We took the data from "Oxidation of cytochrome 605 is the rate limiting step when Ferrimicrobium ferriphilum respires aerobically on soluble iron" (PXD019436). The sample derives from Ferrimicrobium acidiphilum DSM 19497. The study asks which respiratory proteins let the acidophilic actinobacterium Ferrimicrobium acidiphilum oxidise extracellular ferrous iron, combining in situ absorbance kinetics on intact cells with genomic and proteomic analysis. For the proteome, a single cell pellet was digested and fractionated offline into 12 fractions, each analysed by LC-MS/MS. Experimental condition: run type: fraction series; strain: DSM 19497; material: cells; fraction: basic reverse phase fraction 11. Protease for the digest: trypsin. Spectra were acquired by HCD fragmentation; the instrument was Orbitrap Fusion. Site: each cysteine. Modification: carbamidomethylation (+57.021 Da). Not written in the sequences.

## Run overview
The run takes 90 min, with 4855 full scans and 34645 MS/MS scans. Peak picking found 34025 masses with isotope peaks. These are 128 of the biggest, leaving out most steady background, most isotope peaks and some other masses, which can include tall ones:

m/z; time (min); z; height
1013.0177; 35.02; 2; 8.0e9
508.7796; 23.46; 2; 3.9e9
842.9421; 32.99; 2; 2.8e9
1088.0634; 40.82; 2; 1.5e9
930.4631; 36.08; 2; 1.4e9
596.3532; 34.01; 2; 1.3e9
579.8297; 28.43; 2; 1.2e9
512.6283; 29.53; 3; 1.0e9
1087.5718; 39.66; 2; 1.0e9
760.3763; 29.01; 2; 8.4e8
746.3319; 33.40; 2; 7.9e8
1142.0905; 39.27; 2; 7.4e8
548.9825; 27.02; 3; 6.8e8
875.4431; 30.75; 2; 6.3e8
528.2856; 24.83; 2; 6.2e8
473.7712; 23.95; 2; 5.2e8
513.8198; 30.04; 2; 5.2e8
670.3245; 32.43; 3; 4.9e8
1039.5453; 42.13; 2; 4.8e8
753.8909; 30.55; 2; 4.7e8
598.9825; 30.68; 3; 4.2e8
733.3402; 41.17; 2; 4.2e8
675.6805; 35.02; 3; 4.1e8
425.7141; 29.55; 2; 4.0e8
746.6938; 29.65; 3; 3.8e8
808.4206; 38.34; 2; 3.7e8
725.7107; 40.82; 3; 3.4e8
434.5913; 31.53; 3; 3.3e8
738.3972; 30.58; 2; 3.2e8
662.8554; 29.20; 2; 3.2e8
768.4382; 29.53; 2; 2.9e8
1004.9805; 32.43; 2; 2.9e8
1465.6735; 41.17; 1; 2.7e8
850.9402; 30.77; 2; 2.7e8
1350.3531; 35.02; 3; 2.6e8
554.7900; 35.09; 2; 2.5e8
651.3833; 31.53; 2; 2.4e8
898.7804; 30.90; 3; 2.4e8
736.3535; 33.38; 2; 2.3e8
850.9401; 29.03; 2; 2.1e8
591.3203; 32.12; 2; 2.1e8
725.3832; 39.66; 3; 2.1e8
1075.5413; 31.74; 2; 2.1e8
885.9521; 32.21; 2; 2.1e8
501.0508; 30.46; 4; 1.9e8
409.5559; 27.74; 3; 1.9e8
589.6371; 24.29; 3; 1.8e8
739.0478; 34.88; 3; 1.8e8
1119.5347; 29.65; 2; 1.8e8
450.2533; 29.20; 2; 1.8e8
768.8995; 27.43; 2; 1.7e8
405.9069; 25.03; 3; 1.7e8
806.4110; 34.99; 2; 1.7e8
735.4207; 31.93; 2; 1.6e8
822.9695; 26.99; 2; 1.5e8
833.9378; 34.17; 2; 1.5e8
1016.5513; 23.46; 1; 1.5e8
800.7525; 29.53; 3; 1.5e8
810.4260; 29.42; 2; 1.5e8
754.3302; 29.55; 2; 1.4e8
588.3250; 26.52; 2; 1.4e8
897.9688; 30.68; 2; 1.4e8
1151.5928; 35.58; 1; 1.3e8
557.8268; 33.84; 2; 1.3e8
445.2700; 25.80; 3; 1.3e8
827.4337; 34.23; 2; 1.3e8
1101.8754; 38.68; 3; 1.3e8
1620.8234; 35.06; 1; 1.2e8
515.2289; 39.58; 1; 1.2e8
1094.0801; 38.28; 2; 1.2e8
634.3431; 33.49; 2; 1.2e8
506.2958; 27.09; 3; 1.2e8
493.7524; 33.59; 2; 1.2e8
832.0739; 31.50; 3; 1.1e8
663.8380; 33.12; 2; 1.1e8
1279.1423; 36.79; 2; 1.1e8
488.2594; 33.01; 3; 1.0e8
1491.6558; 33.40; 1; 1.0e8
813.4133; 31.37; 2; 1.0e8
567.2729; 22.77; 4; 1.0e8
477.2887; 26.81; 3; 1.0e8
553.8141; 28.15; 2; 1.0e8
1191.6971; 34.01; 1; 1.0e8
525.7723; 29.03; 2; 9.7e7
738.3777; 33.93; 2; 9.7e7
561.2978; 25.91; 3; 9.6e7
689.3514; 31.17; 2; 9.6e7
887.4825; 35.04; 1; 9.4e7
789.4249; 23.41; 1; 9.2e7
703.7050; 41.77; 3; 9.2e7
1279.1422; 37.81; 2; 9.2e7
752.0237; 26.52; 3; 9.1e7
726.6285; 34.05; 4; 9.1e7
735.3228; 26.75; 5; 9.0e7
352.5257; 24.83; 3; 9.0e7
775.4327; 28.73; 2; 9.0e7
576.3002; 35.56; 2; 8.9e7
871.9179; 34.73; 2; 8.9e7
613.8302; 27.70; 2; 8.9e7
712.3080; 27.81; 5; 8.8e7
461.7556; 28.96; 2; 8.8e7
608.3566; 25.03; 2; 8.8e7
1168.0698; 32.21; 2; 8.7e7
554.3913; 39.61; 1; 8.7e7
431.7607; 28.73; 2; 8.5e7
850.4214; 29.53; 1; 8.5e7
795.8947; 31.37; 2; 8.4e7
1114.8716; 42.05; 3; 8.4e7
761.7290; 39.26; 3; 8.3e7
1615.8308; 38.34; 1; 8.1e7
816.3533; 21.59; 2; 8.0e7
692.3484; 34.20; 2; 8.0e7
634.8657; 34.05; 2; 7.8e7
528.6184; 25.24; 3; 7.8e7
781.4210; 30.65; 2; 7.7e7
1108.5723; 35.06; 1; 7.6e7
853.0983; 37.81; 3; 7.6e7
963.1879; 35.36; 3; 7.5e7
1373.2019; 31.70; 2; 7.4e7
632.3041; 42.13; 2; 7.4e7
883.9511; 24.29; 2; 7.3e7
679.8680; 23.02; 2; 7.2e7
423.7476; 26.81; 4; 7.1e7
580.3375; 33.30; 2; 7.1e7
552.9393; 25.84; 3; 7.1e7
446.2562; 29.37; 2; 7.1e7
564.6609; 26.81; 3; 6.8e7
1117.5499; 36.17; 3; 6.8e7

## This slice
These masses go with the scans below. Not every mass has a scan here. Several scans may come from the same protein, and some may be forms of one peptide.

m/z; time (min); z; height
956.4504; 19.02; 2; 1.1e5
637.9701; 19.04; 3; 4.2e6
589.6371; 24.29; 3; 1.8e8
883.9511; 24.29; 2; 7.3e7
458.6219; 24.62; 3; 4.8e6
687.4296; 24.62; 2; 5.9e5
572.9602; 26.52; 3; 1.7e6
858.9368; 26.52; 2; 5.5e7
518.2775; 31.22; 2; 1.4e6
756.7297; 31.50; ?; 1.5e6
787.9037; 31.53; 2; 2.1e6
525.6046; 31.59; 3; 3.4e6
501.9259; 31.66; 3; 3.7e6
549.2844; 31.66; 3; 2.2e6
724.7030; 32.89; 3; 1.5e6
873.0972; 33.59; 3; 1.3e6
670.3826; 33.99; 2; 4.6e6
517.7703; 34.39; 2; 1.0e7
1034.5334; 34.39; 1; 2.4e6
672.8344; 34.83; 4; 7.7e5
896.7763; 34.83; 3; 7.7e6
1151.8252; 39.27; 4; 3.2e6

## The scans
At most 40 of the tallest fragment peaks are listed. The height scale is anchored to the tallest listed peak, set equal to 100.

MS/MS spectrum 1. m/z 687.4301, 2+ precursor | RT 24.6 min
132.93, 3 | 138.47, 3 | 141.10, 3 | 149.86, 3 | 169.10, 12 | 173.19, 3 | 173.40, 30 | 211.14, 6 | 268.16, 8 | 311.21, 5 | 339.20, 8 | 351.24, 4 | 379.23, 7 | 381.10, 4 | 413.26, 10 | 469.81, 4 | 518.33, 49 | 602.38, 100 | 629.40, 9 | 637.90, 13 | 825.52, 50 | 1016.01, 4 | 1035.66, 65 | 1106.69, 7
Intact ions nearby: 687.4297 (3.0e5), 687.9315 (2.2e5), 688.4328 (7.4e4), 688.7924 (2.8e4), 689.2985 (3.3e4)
Matched peaks:
- 602.38: y(12)^2
- 1035.66: y(10)
- 825.52: y(8)
- 518.33: y(10)^2
- 637.90: y(13)^2
- 169.10: internal AP
- 413.26: y(8)^2
- 629.40: y(6)
- 268.16: b(3)
- 339.20: b(4)
- 379.23: internal PAPL
- 1106.69: y(11)
- 211.14: internal PL
- 311.21: a(4)
- 469.81: y(9)^2
- 141.10: internal AP-CO
Best match: VAPAPLPVPVTGKK
Confidence: 99%
Source protein: Phage tail sheath protein (FEAC_28460, A0A0D8FR14)

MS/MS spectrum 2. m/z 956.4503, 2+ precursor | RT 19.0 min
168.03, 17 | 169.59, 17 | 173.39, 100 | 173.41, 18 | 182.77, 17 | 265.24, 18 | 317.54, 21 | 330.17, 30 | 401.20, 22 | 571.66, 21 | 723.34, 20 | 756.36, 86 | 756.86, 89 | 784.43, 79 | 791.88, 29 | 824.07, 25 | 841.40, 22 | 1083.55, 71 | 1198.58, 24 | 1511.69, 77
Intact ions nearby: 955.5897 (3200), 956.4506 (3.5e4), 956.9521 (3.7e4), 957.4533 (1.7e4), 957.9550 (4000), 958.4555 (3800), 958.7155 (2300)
Matched peaks:
- 756.86: y(14)^2 M+1
- 756.36: y(14)^2
- 784.43: y(7)
- 1511.69: y(14)
- 1083.55: y(10)
- 330.17: b(3)
- 791.88: y(15)^2
- 1198.58: y(11)
- 401.20: b(4)
- 841.40: y(16)^2
Best match: TEVAPTDDPSDPEGTKPR
Confidence: 90%
Source protein: Phage tail sheath protein (FEAC_28460, A0A0D8FR14)

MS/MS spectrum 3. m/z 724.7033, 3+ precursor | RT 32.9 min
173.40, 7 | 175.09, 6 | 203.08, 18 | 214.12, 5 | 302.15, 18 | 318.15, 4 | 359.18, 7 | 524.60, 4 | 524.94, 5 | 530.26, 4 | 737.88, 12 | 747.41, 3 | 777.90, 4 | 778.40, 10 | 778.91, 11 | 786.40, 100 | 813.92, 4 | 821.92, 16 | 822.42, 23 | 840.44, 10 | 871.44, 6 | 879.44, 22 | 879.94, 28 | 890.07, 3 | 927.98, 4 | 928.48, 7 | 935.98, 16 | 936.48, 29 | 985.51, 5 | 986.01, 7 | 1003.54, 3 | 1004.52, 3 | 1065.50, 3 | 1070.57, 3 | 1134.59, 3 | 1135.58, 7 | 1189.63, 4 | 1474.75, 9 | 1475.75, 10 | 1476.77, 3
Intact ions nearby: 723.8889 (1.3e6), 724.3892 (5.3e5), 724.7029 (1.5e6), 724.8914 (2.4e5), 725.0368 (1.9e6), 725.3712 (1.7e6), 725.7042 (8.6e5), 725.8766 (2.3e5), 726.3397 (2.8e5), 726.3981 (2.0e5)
Matched peaks:
- 786.40: y(13)^2
- 936.48: y(16)^2 M+1
- 879.94: y(15)^2 M+1
- 822.42: y(14)^2 M+1
- 879.44: y(15)^2
- 203.08: b(2)
- 302.15: b(3)
- 821.92: y(14)^2
- 935.98: y(16)^2
- 737.88: y(12)^2
- 1475.75: y(12) M+1
- 1474.75: y(12)
- 359.18: y(2)-H2O
- 986.01: y(17)^2 M+1
- 175.09: a(2)
- 985.51: y(17)^2
- 530.26: b(5)
- 1189.63: y(9)
- 318.15: internal MSV
- 1003.54: y(7)
- 747.41: y(5)
Best match: MAVLDAPPGMSVQQIKEW(ox)R
Confidence: 60%
Other candidates: MAVLDAPPGM(ox)SVQQIKEWR (prob. 40%)
The site of the modification is ambiguous.
Source protein: Phage tail sheath protein (FEAC_28460, A0A0D8FR14)

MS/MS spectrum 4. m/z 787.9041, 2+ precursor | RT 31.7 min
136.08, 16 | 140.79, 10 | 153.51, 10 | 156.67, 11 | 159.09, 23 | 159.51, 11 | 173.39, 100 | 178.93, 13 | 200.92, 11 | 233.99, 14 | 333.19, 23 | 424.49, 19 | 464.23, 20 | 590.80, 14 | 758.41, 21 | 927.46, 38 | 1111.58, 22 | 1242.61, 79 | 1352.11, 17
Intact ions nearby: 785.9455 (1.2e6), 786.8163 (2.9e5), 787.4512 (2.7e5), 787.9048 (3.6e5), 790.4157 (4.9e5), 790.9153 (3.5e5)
Matched peaks:
- 1242.61: b(12)
- 333.19: y(2)
- 159.09: imm. W
- 1111.58: b(11)
- 464.23: y(3)
Best match: ATRPDGTIDLAMWK
Confidence: 60%
Other candidates: none of these (prob. 40%)
Source protein: Phage tail sheath protein (FEAC_28460, A0A0D8FR14), if the peptide is right

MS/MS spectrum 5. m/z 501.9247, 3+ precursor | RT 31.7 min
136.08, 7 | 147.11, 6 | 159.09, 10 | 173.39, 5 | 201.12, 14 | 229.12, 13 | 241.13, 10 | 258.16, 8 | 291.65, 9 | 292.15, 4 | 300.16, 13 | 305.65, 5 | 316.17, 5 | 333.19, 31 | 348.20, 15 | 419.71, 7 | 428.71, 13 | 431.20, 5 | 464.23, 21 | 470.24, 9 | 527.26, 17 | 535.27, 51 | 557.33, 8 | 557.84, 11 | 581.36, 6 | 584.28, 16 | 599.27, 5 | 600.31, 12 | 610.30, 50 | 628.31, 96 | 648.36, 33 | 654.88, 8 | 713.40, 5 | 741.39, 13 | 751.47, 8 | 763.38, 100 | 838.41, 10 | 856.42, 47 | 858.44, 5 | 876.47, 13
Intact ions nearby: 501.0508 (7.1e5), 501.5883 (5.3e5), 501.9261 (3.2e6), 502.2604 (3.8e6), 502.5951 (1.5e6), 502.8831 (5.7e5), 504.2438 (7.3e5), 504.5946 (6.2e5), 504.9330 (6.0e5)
Matched peaks:
- 763.38: y(6)
- 628.31: b(6)
- 535.27: y(4)
- 610.30: b(6)-H2O
- 856.42: b(8)
- 648.36: y(5)
- 333.19: y(2)
- 464.23: y(3)
- 527.26: b(5)
- 201.12: internal ID-CO
- 741.39: b(7)
- 428.71: b(8)^2
- 229.12: internal ID
- 300.16: internal DLA
- 876.47: y(7)
- 600.31: a(6)
- 159.09: imm. W
- 838.41: b(8)-H2O
- 241.13: b(2)-NH3
- 470.24: b(4)
- 258.16: b(2)
- 419.71: b(8)-H2O^2
- 147.11: y(1)
- 713.40: a(7)
- 431.20: internal DLAM
- 305.65: b(6)-H2O^2
- 599.27: internal PDGTID
- 316.17: y(2)-NH3
Best match: TRPDGTIDLAMWK
Confidence: 99%
Source protein: Phage tail sheath protein (FEAC_28460, A0A0D8FR14)

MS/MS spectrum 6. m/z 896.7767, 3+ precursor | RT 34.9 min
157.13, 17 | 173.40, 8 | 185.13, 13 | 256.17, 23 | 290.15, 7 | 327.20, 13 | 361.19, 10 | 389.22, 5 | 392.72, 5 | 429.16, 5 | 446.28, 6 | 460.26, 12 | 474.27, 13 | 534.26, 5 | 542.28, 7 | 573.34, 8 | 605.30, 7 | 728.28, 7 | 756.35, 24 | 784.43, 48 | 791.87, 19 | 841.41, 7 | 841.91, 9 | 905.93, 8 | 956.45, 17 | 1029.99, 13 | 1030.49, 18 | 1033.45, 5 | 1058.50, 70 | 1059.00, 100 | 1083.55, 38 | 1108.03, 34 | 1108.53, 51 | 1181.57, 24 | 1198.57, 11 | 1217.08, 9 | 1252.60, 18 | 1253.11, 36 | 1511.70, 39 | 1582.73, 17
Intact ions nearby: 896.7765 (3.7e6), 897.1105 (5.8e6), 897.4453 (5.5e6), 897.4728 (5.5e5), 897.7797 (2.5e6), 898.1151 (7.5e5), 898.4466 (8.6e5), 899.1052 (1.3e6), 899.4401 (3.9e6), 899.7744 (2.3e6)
Relative to scan 2, this peptide measures about 776.42 Da heavier. Shared peaks include scan 2's y(7), y(10), y(11), y(14), y(14)^2, y(15)^2 and y(16)^2.
Matched peaks:
- 1059.00: y(20)^2 M+1
- 1058.50: y(20)^2
- 1108.53: y(21)^2 M+1
- 784.43: y(7)
- 1511.70: y(14)
- 1083.55: y(10)
- 1253.11: y(24)^2 M+1
- 1108.03: y(21)^2
- 756.35: y(14)^2
- 1181.57: y(22)^2
- 256.17: b(3)
- 791.87: y(15)^2
- 1252.60: y(24)^2
- 1030.49: y(19)^2 M+1
- 1582.73: y(15)
- 157.13: a(2)
- 956.45: y(18)^2
- 327.20: b(4)
- 185.13: b(2)
- 474.27: b(5)
- 1029.99: y(19)^2
- 1198.57: y(11)
- 1217.08: y(23)^2
- 841.91: y(16)^2 M+1
- 573.34: b(6)
- 905.93: y(17)^2
- 290.15: internal AAF
- 841.41: y(16)^2
- 542.28: y(10)^2
- 446.28: a(5)
- 389.22: internal AAFV
- 392.72: y(7)^2
- 429.16: internal PTDD
Best match: AIAAFVGFTEVAPTDDPSDPEGTKPR
Confidence: 99%
Source protein: Phage tail sheath protein (FEAC_28460, A0A0D8FR14)

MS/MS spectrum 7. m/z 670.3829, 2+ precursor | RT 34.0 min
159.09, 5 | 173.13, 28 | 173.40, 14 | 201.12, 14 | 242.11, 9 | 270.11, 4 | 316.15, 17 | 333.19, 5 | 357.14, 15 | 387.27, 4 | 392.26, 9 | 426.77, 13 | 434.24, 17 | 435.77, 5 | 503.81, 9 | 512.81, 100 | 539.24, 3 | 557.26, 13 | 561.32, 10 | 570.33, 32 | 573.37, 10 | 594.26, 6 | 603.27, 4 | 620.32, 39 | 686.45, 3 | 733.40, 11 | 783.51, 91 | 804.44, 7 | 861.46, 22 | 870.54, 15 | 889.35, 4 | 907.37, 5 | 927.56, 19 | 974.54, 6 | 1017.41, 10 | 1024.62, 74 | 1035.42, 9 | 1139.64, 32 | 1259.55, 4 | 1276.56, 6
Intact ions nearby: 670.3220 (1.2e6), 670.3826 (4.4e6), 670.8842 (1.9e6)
Matched peaks:
- 512.81: y(10)^2
- 783.51: y(7)
- 1024.62: y(10)
- 570.33: y(11)^2
- 1139.64: y(11)
- 173.13: a(2)
- 927.56: y(9)
- 316.15: b(3)
- 357.14: internal DPGS
- 870.54: y(8)
- 201.12: b(2)
- 426.77: y(8)-H2O^2
- 557.26: b(6)
- 561.32: y(11)-H2O^2
- 573.37: y(5)
- 503.81: y(10)-H2O^2
- 392.26: y(7)^2
- 242.11: internal PGS
- 435.77: y(8)^2
- 270.11: internal DPG
- 387.27: y(3)
- 539.24: b(6)-H2O
- 686.45: y(6)
Best match: SIDPGSPISVVIR
Confidence: 99%
Source protein: Phage tail sheath protein (FEAC_28460, A0A0D8FR14)

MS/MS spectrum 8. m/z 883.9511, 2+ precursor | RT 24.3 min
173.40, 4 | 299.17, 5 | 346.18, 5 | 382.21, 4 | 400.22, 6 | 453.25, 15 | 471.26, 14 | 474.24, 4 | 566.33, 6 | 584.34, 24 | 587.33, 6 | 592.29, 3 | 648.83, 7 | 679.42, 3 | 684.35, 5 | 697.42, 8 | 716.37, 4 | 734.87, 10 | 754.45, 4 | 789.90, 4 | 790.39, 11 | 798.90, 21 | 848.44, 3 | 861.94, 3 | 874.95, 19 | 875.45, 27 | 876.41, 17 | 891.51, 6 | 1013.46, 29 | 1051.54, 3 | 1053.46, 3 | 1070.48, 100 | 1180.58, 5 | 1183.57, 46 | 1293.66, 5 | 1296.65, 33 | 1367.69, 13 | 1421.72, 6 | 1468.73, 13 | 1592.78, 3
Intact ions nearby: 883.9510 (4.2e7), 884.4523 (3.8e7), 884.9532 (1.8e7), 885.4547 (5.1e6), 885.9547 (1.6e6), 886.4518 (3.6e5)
Matched peaks:
- 1070.48: y(9)
- 1183.57: y(10)
- 1296.65: y(11)
- 1013.46: y(8)
- 875.45: prec-NH3^2
- 584.34: b(6)
- 798.90: y(14)^2
- 874.95: prec-H2O^2
- 876.41: y(7)
- 453.25: b(5)-H2O
- 471.26: b(5)
- 1468.73: y(13)
- 1367.69: y(12)
- 790.39: y(14)-NH3^2
- 734.87: y(13)^2
- 697.42: b(7)
- 648.83: y(11)^2
- 1421.72: b(13)
- 587.33: y(5)
- 400.22: b(4)
- 891.51: b(9)
- 566.33: b(6)-H2O
- 684.35: y(12)^2
- 346.18: y(3)
- 299.17: b(3)
- 1180.58: b(11)
- 1293.66: b(12)
- 474.24: y(4)
- 789.90: y(14)-H2O^2
- 716.37: y(6)
- 754.45: b(8)
- 382.21: b(4)-H2O
- 679.42: b(7)-H2O
- 1051.54: b(10)
- 1053.46: y(9)-NH3
- 1592.78: b(15)
- 848.44: y(15)^2
- 592.29: y(10)^2
Best match: AVQTALIGHCELQGNR
Confidence: 99%
Source protein: Phage tail sheath protein (FEAC_28460, A0A0D8FR14)

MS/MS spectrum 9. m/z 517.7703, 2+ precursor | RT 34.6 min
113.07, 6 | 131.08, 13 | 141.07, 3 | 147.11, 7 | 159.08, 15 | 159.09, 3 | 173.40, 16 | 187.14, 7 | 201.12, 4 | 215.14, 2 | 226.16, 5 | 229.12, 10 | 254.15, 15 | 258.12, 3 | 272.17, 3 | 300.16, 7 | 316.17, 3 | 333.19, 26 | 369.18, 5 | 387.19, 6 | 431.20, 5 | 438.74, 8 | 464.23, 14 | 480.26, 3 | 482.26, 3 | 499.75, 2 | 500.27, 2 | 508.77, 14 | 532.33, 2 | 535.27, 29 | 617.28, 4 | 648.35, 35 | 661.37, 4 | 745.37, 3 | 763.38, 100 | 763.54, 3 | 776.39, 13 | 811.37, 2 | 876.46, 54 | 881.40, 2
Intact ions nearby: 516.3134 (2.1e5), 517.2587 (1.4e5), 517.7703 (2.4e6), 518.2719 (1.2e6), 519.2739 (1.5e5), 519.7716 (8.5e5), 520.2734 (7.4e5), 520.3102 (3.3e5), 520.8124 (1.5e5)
Against scan 5, the neutral mass is about 469.23 Da lighter. Shared peaks include scan 5's y(1), y(2), y(3), y(4), y(5), y(6) and y(7). Moved by the same mass: scan 5's b(6) to 159.08 (b(2) here), b(8) to 387.19 (b(4) here).
Matched peaks:
- 763.38: y(6)
- 876.46: y(7)
- 648.35: y(5)
- 535.27: y(4)
- 333.19: y(2)
- 254.15: b(3)-H2O
- 159.08: b(2)
- 464.23: y(3)
- 508.77: prec-H2O^2
- 131.08: a(2)
- 229.12: internal ID
- 438.74: y(7)^2
- 300.16: internal DLA
- 147.11: y(1)
- 187.14: internal TI-CO
- 387.19: b(4)
- 431.20: internal DLAM
- 369.18: b(4)-H2O
- 201.12: internal ID-CO
- 159.09: imm. W
- 141.07: b(2)-H2O
- 480.26: y(8)-H2O^2
- 316.17: y(2)-NH3
- 745.37: y(6)-H2O
- 482.26: b(5)-H2O
- 215.14: internal TI
- 500.27: b(5)
Best match: GTIDLAMWK
Confidence: 99%
Source protein: Phage tail sheath protein (FEAC_28460, A0A0D8FR14)

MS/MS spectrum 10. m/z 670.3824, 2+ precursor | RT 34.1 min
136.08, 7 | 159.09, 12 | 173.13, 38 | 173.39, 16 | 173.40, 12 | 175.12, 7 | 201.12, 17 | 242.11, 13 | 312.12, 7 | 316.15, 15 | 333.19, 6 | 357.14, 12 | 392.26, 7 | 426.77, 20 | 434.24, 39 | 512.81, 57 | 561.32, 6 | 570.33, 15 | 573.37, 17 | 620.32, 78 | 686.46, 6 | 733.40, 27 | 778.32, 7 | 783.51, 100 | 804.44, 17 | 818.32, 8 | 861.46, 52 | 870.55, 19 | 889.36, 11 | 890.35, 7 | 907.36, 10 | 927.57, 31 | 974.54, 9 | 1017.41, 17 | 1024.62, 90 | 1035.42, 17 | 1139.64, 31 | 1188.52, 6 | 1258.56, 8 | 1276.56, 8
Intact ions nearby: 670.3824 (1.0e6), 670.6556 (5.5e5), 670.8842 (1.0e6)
The same precursor as scan 7 and at about the same time. Shared peaks include scan 7's y(7), y(7)^2, y(8), y(9), y(10), y(10)^2, y(11) and y(11)^2.
Matched peaks:
- 783.51: y(7)
- 1024.62: y(10)
- 512.81: y(10)^2
- 173.13: a(2)
- 927.57: y(9)
- 1139.64: y(11)
- 426.77: y(8)-H2O^2
- 870.55: y(8)
- 201.12: b(2)
- 573.37: y(5)
- 570.33: y(11)^2
- 316.15: b(3)
- 242.11: internal PGS
- 357.14: internal DPGS
- 175.12: y(1)
- 392.26: y(7)^2
- 561.32: y(11)-H2O^2
- 686.46: y(6)
Best match: SIDPGSPISVVIR
Confidence: 99%
Source protein: Phage tail sheath protein (FEAC_28460, A0A0D8FR14)

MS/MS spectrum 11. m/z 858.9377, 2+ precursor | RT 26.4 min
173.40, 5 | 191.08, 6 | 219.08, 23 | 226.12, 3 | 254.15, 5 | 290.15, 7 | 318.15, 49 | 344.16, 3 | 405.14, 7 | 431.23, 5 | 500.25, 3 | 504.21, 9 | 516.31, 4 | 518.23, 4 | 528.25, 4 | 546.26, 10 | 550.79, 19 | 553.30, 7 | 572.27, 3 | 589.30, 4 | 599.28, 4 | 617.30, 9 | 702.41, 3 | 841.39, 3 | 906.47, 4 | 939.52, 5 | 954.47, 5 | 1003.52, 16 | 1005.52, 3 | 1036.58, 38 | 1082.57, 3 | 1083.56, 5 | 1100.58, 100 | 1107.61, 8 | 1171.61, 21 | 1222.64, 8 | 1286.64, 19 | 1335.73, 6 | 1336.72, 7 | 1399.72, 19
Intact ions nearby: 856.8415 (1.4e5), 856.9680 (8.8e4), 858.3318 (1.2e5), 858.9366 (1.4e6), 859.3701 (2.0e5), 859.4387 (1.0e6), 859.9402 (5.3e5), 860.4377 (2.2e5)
Matched peaks:
- 1100.58: y(10)
- 318.15: b(3)
- 1036.58: y(10)-CH4SO
- 219.08: b(2)
- 1171.61: y(11)
- 1286.64: y(12)
- 550.79: y(10)^2
- 1399.72: y(13)
- 1003.52: y(9)
- 546.26: b(5)
- 617.30: b(6)
- 1107.61: y(11)-CH4SO
- 1222.64: y(12)-CH4SO
- 553.30: b(6)-CH4SO
- 290.15: a(3)
- 1336.72: y(13)-CH4SO M+1
- 1335.73: y(13)-CH4SO
- 191.08: a(2)
- 254.15: b(3)-CH4SO
- 431.23: b(4)
- 939.52: y(9)-CH4SO
- 528.25: b(5)-H2O
- 516.31: y(4)
- 589.30: a(6)
- 906.47: y(8)
- 599.28: b(6)-H2O
- 1082.57: y(10)-H2O
- 702.41: y(6)
Best match: M(ox)AVLDAPPGM(ox)SVQQIK
Confidence: 99%
Source protein: Phage tail sheath protein (FEAC_28460, A0A0D8FR14)

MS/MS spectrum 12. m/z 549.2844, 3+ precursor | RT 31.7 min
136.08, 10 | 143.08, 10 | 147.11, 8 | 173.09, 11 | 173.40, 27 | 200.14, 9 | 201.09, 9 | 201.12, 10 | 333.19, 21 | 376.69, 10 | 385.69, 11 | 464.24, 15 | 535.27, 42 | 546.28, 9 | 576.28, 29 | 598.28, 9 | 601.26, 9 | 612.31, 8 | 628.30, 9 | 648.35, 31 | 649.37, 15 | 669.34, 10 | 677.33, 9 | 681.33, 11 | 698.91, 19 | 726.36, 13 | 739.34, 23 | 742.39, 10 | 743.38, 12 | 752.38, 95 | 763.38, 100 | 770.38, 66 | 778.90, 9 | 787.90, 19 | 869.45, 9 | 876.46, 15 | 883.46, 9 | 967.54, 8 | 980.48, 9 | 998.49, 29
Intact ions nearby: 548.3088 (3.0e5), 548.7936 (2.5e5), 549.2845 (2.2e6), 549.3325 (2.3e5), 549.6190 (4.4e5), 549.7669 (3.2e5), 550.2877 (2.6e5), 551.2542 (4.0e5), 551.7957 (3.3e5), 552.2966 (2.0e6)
Compared with scan 5, this peptide measures about 142.08 Da heavier. The two peak together, so the shorter may have broken off the longer in the ion source. The peaks in common include scan 5's y(1), y(2), y(3), y(4), y(5), y(6) and y(7). Shifted by that mass: that scan's b(4) to 612.31 (b(6) here), b(5) to 669.34 (b(7) here), b(6) to 770.38 (b(8) here), b(7) to 883.46 (b(9) here), b(8) to 998.49 (b(10) here).
Matched peaks:
- 763.38: y(6)
- 752.38: y(13)^2
- 770.38: b(8)
- 535.27: y(4)
- 648.35: y(5)
- 998.49: b(10)
- 333.19: y(2)
- 787.90: y(14)^2
- 876.46: y(7)
- 464.24: y(3)
- 743.38: y(13)-H2O^2
- 173.09: internal AT
- 385.69: b(8)^2
- 742.39: a(8)
- 669.34: b(7)
- 376.69: b(8)-H2O^2
- 143.08: b(2)
- 778.90: y(14)-H2O^2
- 883.46: b(9)
- 980.48: b(10)-H2O
- 612.31: b(6)
- 147.11: y(1)
Best match: AATRPDGTIDLAMWK
Confidence: 99%
Source protein: Phage tail sheath protein (FEAC_28460, A0A0D8FR14)

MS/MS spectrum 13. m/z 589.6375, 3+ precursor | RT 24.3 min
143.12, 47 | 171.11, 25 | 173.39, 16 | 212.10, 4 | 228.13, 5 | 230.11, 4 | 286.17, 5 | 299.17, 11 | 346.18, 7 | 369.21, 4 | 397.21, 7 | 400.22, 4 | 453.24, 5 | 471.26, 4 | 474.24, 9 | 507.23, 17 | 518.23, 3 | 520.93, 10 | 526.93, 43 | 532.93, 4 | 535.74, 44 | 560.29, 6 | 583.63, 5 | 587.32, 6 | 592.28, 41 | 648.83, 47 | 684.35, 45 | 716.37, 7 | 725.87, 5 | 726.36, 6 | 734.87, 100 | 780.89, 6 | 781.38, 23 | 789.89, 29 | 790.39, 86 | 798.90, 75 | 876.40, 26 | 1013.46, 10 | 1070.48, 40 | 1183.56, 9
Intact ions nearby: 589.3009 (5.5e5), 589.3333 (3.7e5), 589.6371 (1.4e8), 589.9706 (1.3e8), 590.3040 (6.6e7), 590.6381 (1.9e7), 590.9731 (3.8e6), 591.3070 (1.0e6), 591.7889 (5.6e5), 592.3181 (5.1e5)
Same neutral mass as scan 8, at another charge and at about the same time. Shared peaks include that scan's y(8), y(9), y(10), y(10)^2, y(11)^2, y(12)^2, y(13)^2 and y(14)^2.
Matched peaks:
- 734.87: y(13)^2
- 790.39: y(14)-NH3^2
- 798.90: y(14)^2
- 648.83: y(11)^2
- 143.12: a(2)
- 684.35: y(12)^2
- 535.74: y(9)^2
- 592.28: y(10)^2
- 1070.48: y(9)
- 789.89: y(14)-H2O^2
- 876.40: y(7)
- 171.11: b(2)
- 507.23: y(8)^2
- 299.17: b(3)
- 1013.46: y(8)
- 474.24: y(4)
- 1183.56: y(10)
- 716.37: y(6)
- 346.18: y(3)
- 587.32: y(5)
- 726.36: y(13)-NH3^2
- 453.24: b(5)-H2O
- 583.63: prec-H2O^3
- 286.17: internal TAL
- 725.87: y(13)-H2O^2
- 228.13: internal VQ
- 230.11: internal QT
- 532.93: y(14)^3
- 471.26: b(5)
- 400.22: b(4)
- 212.10: internal QT-H2O
Best match: AVQTALIGHCELQGNR
Confidence: 99%
Source protein: Phage tail sheath protein (FEAC_28460, A0A0D8FR14)

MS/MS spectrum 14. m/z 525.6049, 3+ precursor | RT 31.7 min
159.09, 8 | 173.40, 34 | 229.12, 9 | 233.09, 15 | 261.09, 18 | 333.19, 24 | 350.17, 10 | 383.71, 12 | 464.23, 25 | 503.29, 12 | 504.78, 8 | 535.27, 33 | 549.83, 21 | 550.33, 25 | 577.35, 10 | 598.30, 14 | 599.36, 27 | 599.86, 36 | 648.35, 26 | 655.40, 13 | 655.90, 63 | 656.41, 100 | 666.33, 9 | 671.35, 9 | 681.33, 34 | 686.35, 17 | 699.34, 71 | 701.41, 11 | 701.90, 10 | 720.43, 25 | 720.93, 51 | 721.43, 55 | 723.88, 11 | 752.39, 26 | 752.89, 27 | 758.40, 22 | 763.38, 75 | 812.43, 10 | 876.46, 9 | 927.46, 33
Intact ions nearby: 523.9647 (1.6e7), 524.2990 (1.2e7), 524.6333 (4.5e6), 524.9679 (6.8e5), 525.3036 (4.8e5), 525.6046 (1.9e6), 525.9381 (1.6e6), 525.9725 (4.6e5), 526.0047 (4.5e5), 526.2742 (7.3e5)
Relative to scan 12, this peptide measures about 71.04 Da lighter. The peaks in common include scan 12's y(2), y(3), y(4), y(5), y(6), y(7) and y(13)^2. Moved by the same mass, divided by the ion's charge: scan 12's b(7) to 598.30 (b(6) here), b(8) to 699.34 (b(7) here), b(8)^2 to 350.17 (b(7)^2 here), b(9) to 812.43 (b(8) here), b(10) to 927.46 (b(9) here).
Matched peaks:
- 763.38: y(6)
- 699.34: b(7)
- 681.33: b(7)-H2O
- 927.46: b(9)
- 535.27: y(4)
- 752.89: y(13)^2 M+1
- 648.35: y(5)
- 752.39: y(13)^2
- 464.23: y(3)
- 333.19: y(2)
- 598.30: b(6)
- 812.43: b(8)
- 350.17: b(7)^2
- 876.46: y(7)
- 671.35: a(7)
- 159.09: imm. W
Best match: ATRPDGTIDLAMWK
Confidence: 99%
Source protein: Phage tail sheath protein (FEAC_28460, A0A0D8FR14)

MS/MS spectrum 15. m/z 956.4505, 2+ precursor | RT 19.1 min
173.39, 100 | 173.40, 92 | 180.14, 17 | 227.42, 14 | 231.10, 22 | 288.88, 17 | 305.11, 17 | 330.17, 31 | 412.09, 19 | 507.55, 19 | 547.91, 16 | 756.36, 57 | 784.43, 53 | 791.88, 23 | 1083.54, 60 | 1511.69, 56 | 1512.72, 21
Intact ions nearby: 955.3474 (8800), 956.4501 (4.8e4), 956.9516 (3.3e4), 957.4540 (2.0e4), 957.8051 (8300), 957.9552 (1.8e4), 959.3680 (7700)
The same precursor as scan 2 and at about the same time. Recurring here: scan 2's b(3), y(7), y(10), y(14), y(14)^2 and y(15)^2.
Matched peaks:
- 1083.54: y(10)
- 756.36: y(14)^2
- 1511.69: y(14)
- 784.43: y(7)
- 330.17: b(3)
- 791.88: y(15)^2
- 231.10: b(2)
Best match: TEVAPTDDPSDPEGTKPR
Confidence: 90%
Source protein: Phage tail sheath protein (FEAC_28460, A0A0D8FR14)

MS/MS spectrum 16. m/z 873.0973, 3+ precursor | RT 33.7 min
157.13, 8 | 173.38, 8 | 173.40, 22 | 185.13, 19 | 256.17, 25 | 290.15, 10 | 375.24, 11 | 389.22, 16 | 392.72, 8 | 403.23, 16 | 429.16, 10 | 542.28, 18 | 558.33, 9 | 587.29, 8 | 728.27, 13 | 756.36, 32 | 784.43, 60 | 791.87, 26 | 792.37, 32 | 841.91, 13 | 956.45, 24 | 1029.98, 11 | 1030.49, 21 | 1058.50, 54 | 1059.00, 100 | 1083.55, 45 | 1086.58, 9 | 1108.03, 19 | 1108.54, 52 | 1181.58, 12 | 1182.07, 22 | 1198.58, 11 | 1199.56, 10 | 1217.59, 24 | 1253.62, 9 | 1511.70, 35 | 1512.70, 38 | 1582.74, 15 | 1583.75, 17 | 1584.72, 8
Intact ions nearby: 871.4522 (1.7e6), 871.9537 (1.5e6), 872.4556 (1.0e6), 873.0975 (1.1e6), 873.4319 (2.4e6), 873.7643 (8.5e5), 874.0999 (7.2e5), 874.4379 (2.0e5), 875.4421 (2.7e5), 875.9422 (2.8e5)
Relative to scan 6, the neutral mass is about 71.04 Da lighter. Shared peaks include scan 6's y(14)^2, y(15), y(15)^2, y(18)^2, y(19)^2, y(20)^2, y(21)^2 and y(22)^2. Moved by the same mass: that scan's b(3) to 185.13 (b(2) here), b(4) to 256.17 (b(3) here), b(5) to 403.23 (b(4) here).
Matched peaks:
- 1059.00: y(20)^2 M+1
- 784.43: y(7)
- 1058.50: y(20)^2
- 1083.55: y(10)
- 1512.70: y(14) M+1
- 1511.70: y(14)
- 756.36: y(14)^2
- 792.37: y(15)^2 M+1
- 791.87: y(15)^2
- 256.17: b(3)
- 956.45: y(18)^2
- 1182.07: y(22)^2 M+1
- 1030.49: y(19)^2 M+1
- 1108.03: y(21)^2
- 185.13: b(2)
- 542.28: y(10)^2
- 1583.75: y(15) M+1
- 389.22: internal AAFV
- 403.23: b(4)
- 1582.74: y(15)
- 1181.58: y(22)^2
- 375.24: a(4)
- 1198.58: y(11)
- 1029.98: y(19)^2
- 290.15: internal AAF
- 429.16: internal PTDD
- 558.33: y(5)
- 392.72: y(7)^2
- 157.13: a(2)
Best match: IAAFVGFTEVAPTDDPSDPEGTKPR
Confidence: 99%
Source protein: Phage tail sheath protein (FEAC_28460, A0A0D8FR14)

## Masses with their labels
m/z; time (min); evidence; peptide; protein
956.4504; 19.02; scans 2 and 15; TEVAPTDDPSDPEGTKPR; Phage tail sheath protein (A0A0D8FR14)
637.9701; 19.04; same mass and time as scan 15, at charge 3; TEVAPTDDPSDPEGTKPR; Phage tail sheath protein (A0A0D8FR14)
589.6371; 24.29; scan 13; AVQTALIGHCELQGNR; Phage tail sheath protein (A0A0D8FR14)
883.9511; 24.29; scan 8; AVQTALIGHCELQGNR; Phage tail sheath protein (A0A0D8FR14)
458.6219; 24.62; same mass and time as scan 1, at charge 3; VAPAPLPVPVTGKK; Phage tail sheath protein (A0A0D8FR14)
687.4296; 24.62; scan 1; VAPAPLPVPVTGKK; Phage tail sheath protein (A0A0D8FR14)
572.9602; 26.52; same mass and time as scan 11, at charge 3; M(ox)AVLDAPPGM(ox)SVQQIK; Phage tail sheath protein (A0A0D8FR14)
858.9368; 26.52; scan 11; M(ox)AVLDAPPGM(ox)SVQQIK; Phage tail sheath protein (A0A0D8FR14)
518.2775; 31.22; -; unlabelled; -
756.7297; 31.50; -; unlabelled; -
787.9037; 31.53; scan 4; ATRPDGTIDLAMWK (uncertain); Phage tail sheath protein (A0A0D8FR14), if the peptide is right
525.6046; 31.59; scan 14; ATRPDGTIDLAMWK; Phage tail sheath protein (A0A0D8FR14)
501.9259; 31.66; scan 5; TRPDGTIDLAMWK; Phage tail sheath protein (A0A0D8FR14)
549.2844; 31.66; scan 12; AATRPDGTIDLAMWK; Phage tail sheath protein (A0A0D8FR14)
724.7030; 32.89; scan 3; MAVLDAPPGMSVQQIKEW(ox)R (site uncertain); Phage tail sheath protein (A0A0D8FR14)
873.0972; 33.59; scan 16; IAAFVGFTEVAPTDDPSDPEGTKPR; Phage tail sheath protein (A0A0D8FR14)
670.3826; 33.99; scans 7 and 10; SIDPGSPISVVIR; Phage tail sheath protein (A0A0D8FR14)
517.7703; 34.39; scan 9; GTIDLAMWK; Phage tail sheath protein (A0A0D8FR14)
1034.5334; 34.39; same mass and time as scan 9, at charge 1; GTIDLAMWK; Phage tail sheath protein (A0A0D8FR14)
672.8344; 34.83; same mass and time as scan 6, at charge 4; AIAAFVGFTEVAPTDDPSDPEGTKPR; Phage tail sheath protein (A0A0D8FR14)
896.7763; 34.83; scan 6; AIAAFVGFTEVAPTDDPSDPEGTKPR; Phage tail sheath protein (A0A0D8FR14)
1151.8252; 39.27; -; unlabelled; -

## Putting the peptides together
- Scans 1, 2, 3, 5, 6, 7, 8, 9, 10, 11, 12, 13, 14, 15 and 16: 12 peptides of Phage tail sheath protein (FEAC_28460, A0A0D8FR14). These scans cover residues 27-52, 122-134, 210-223 and 254-303 of its 521 residues. Scan 4 may belong here too.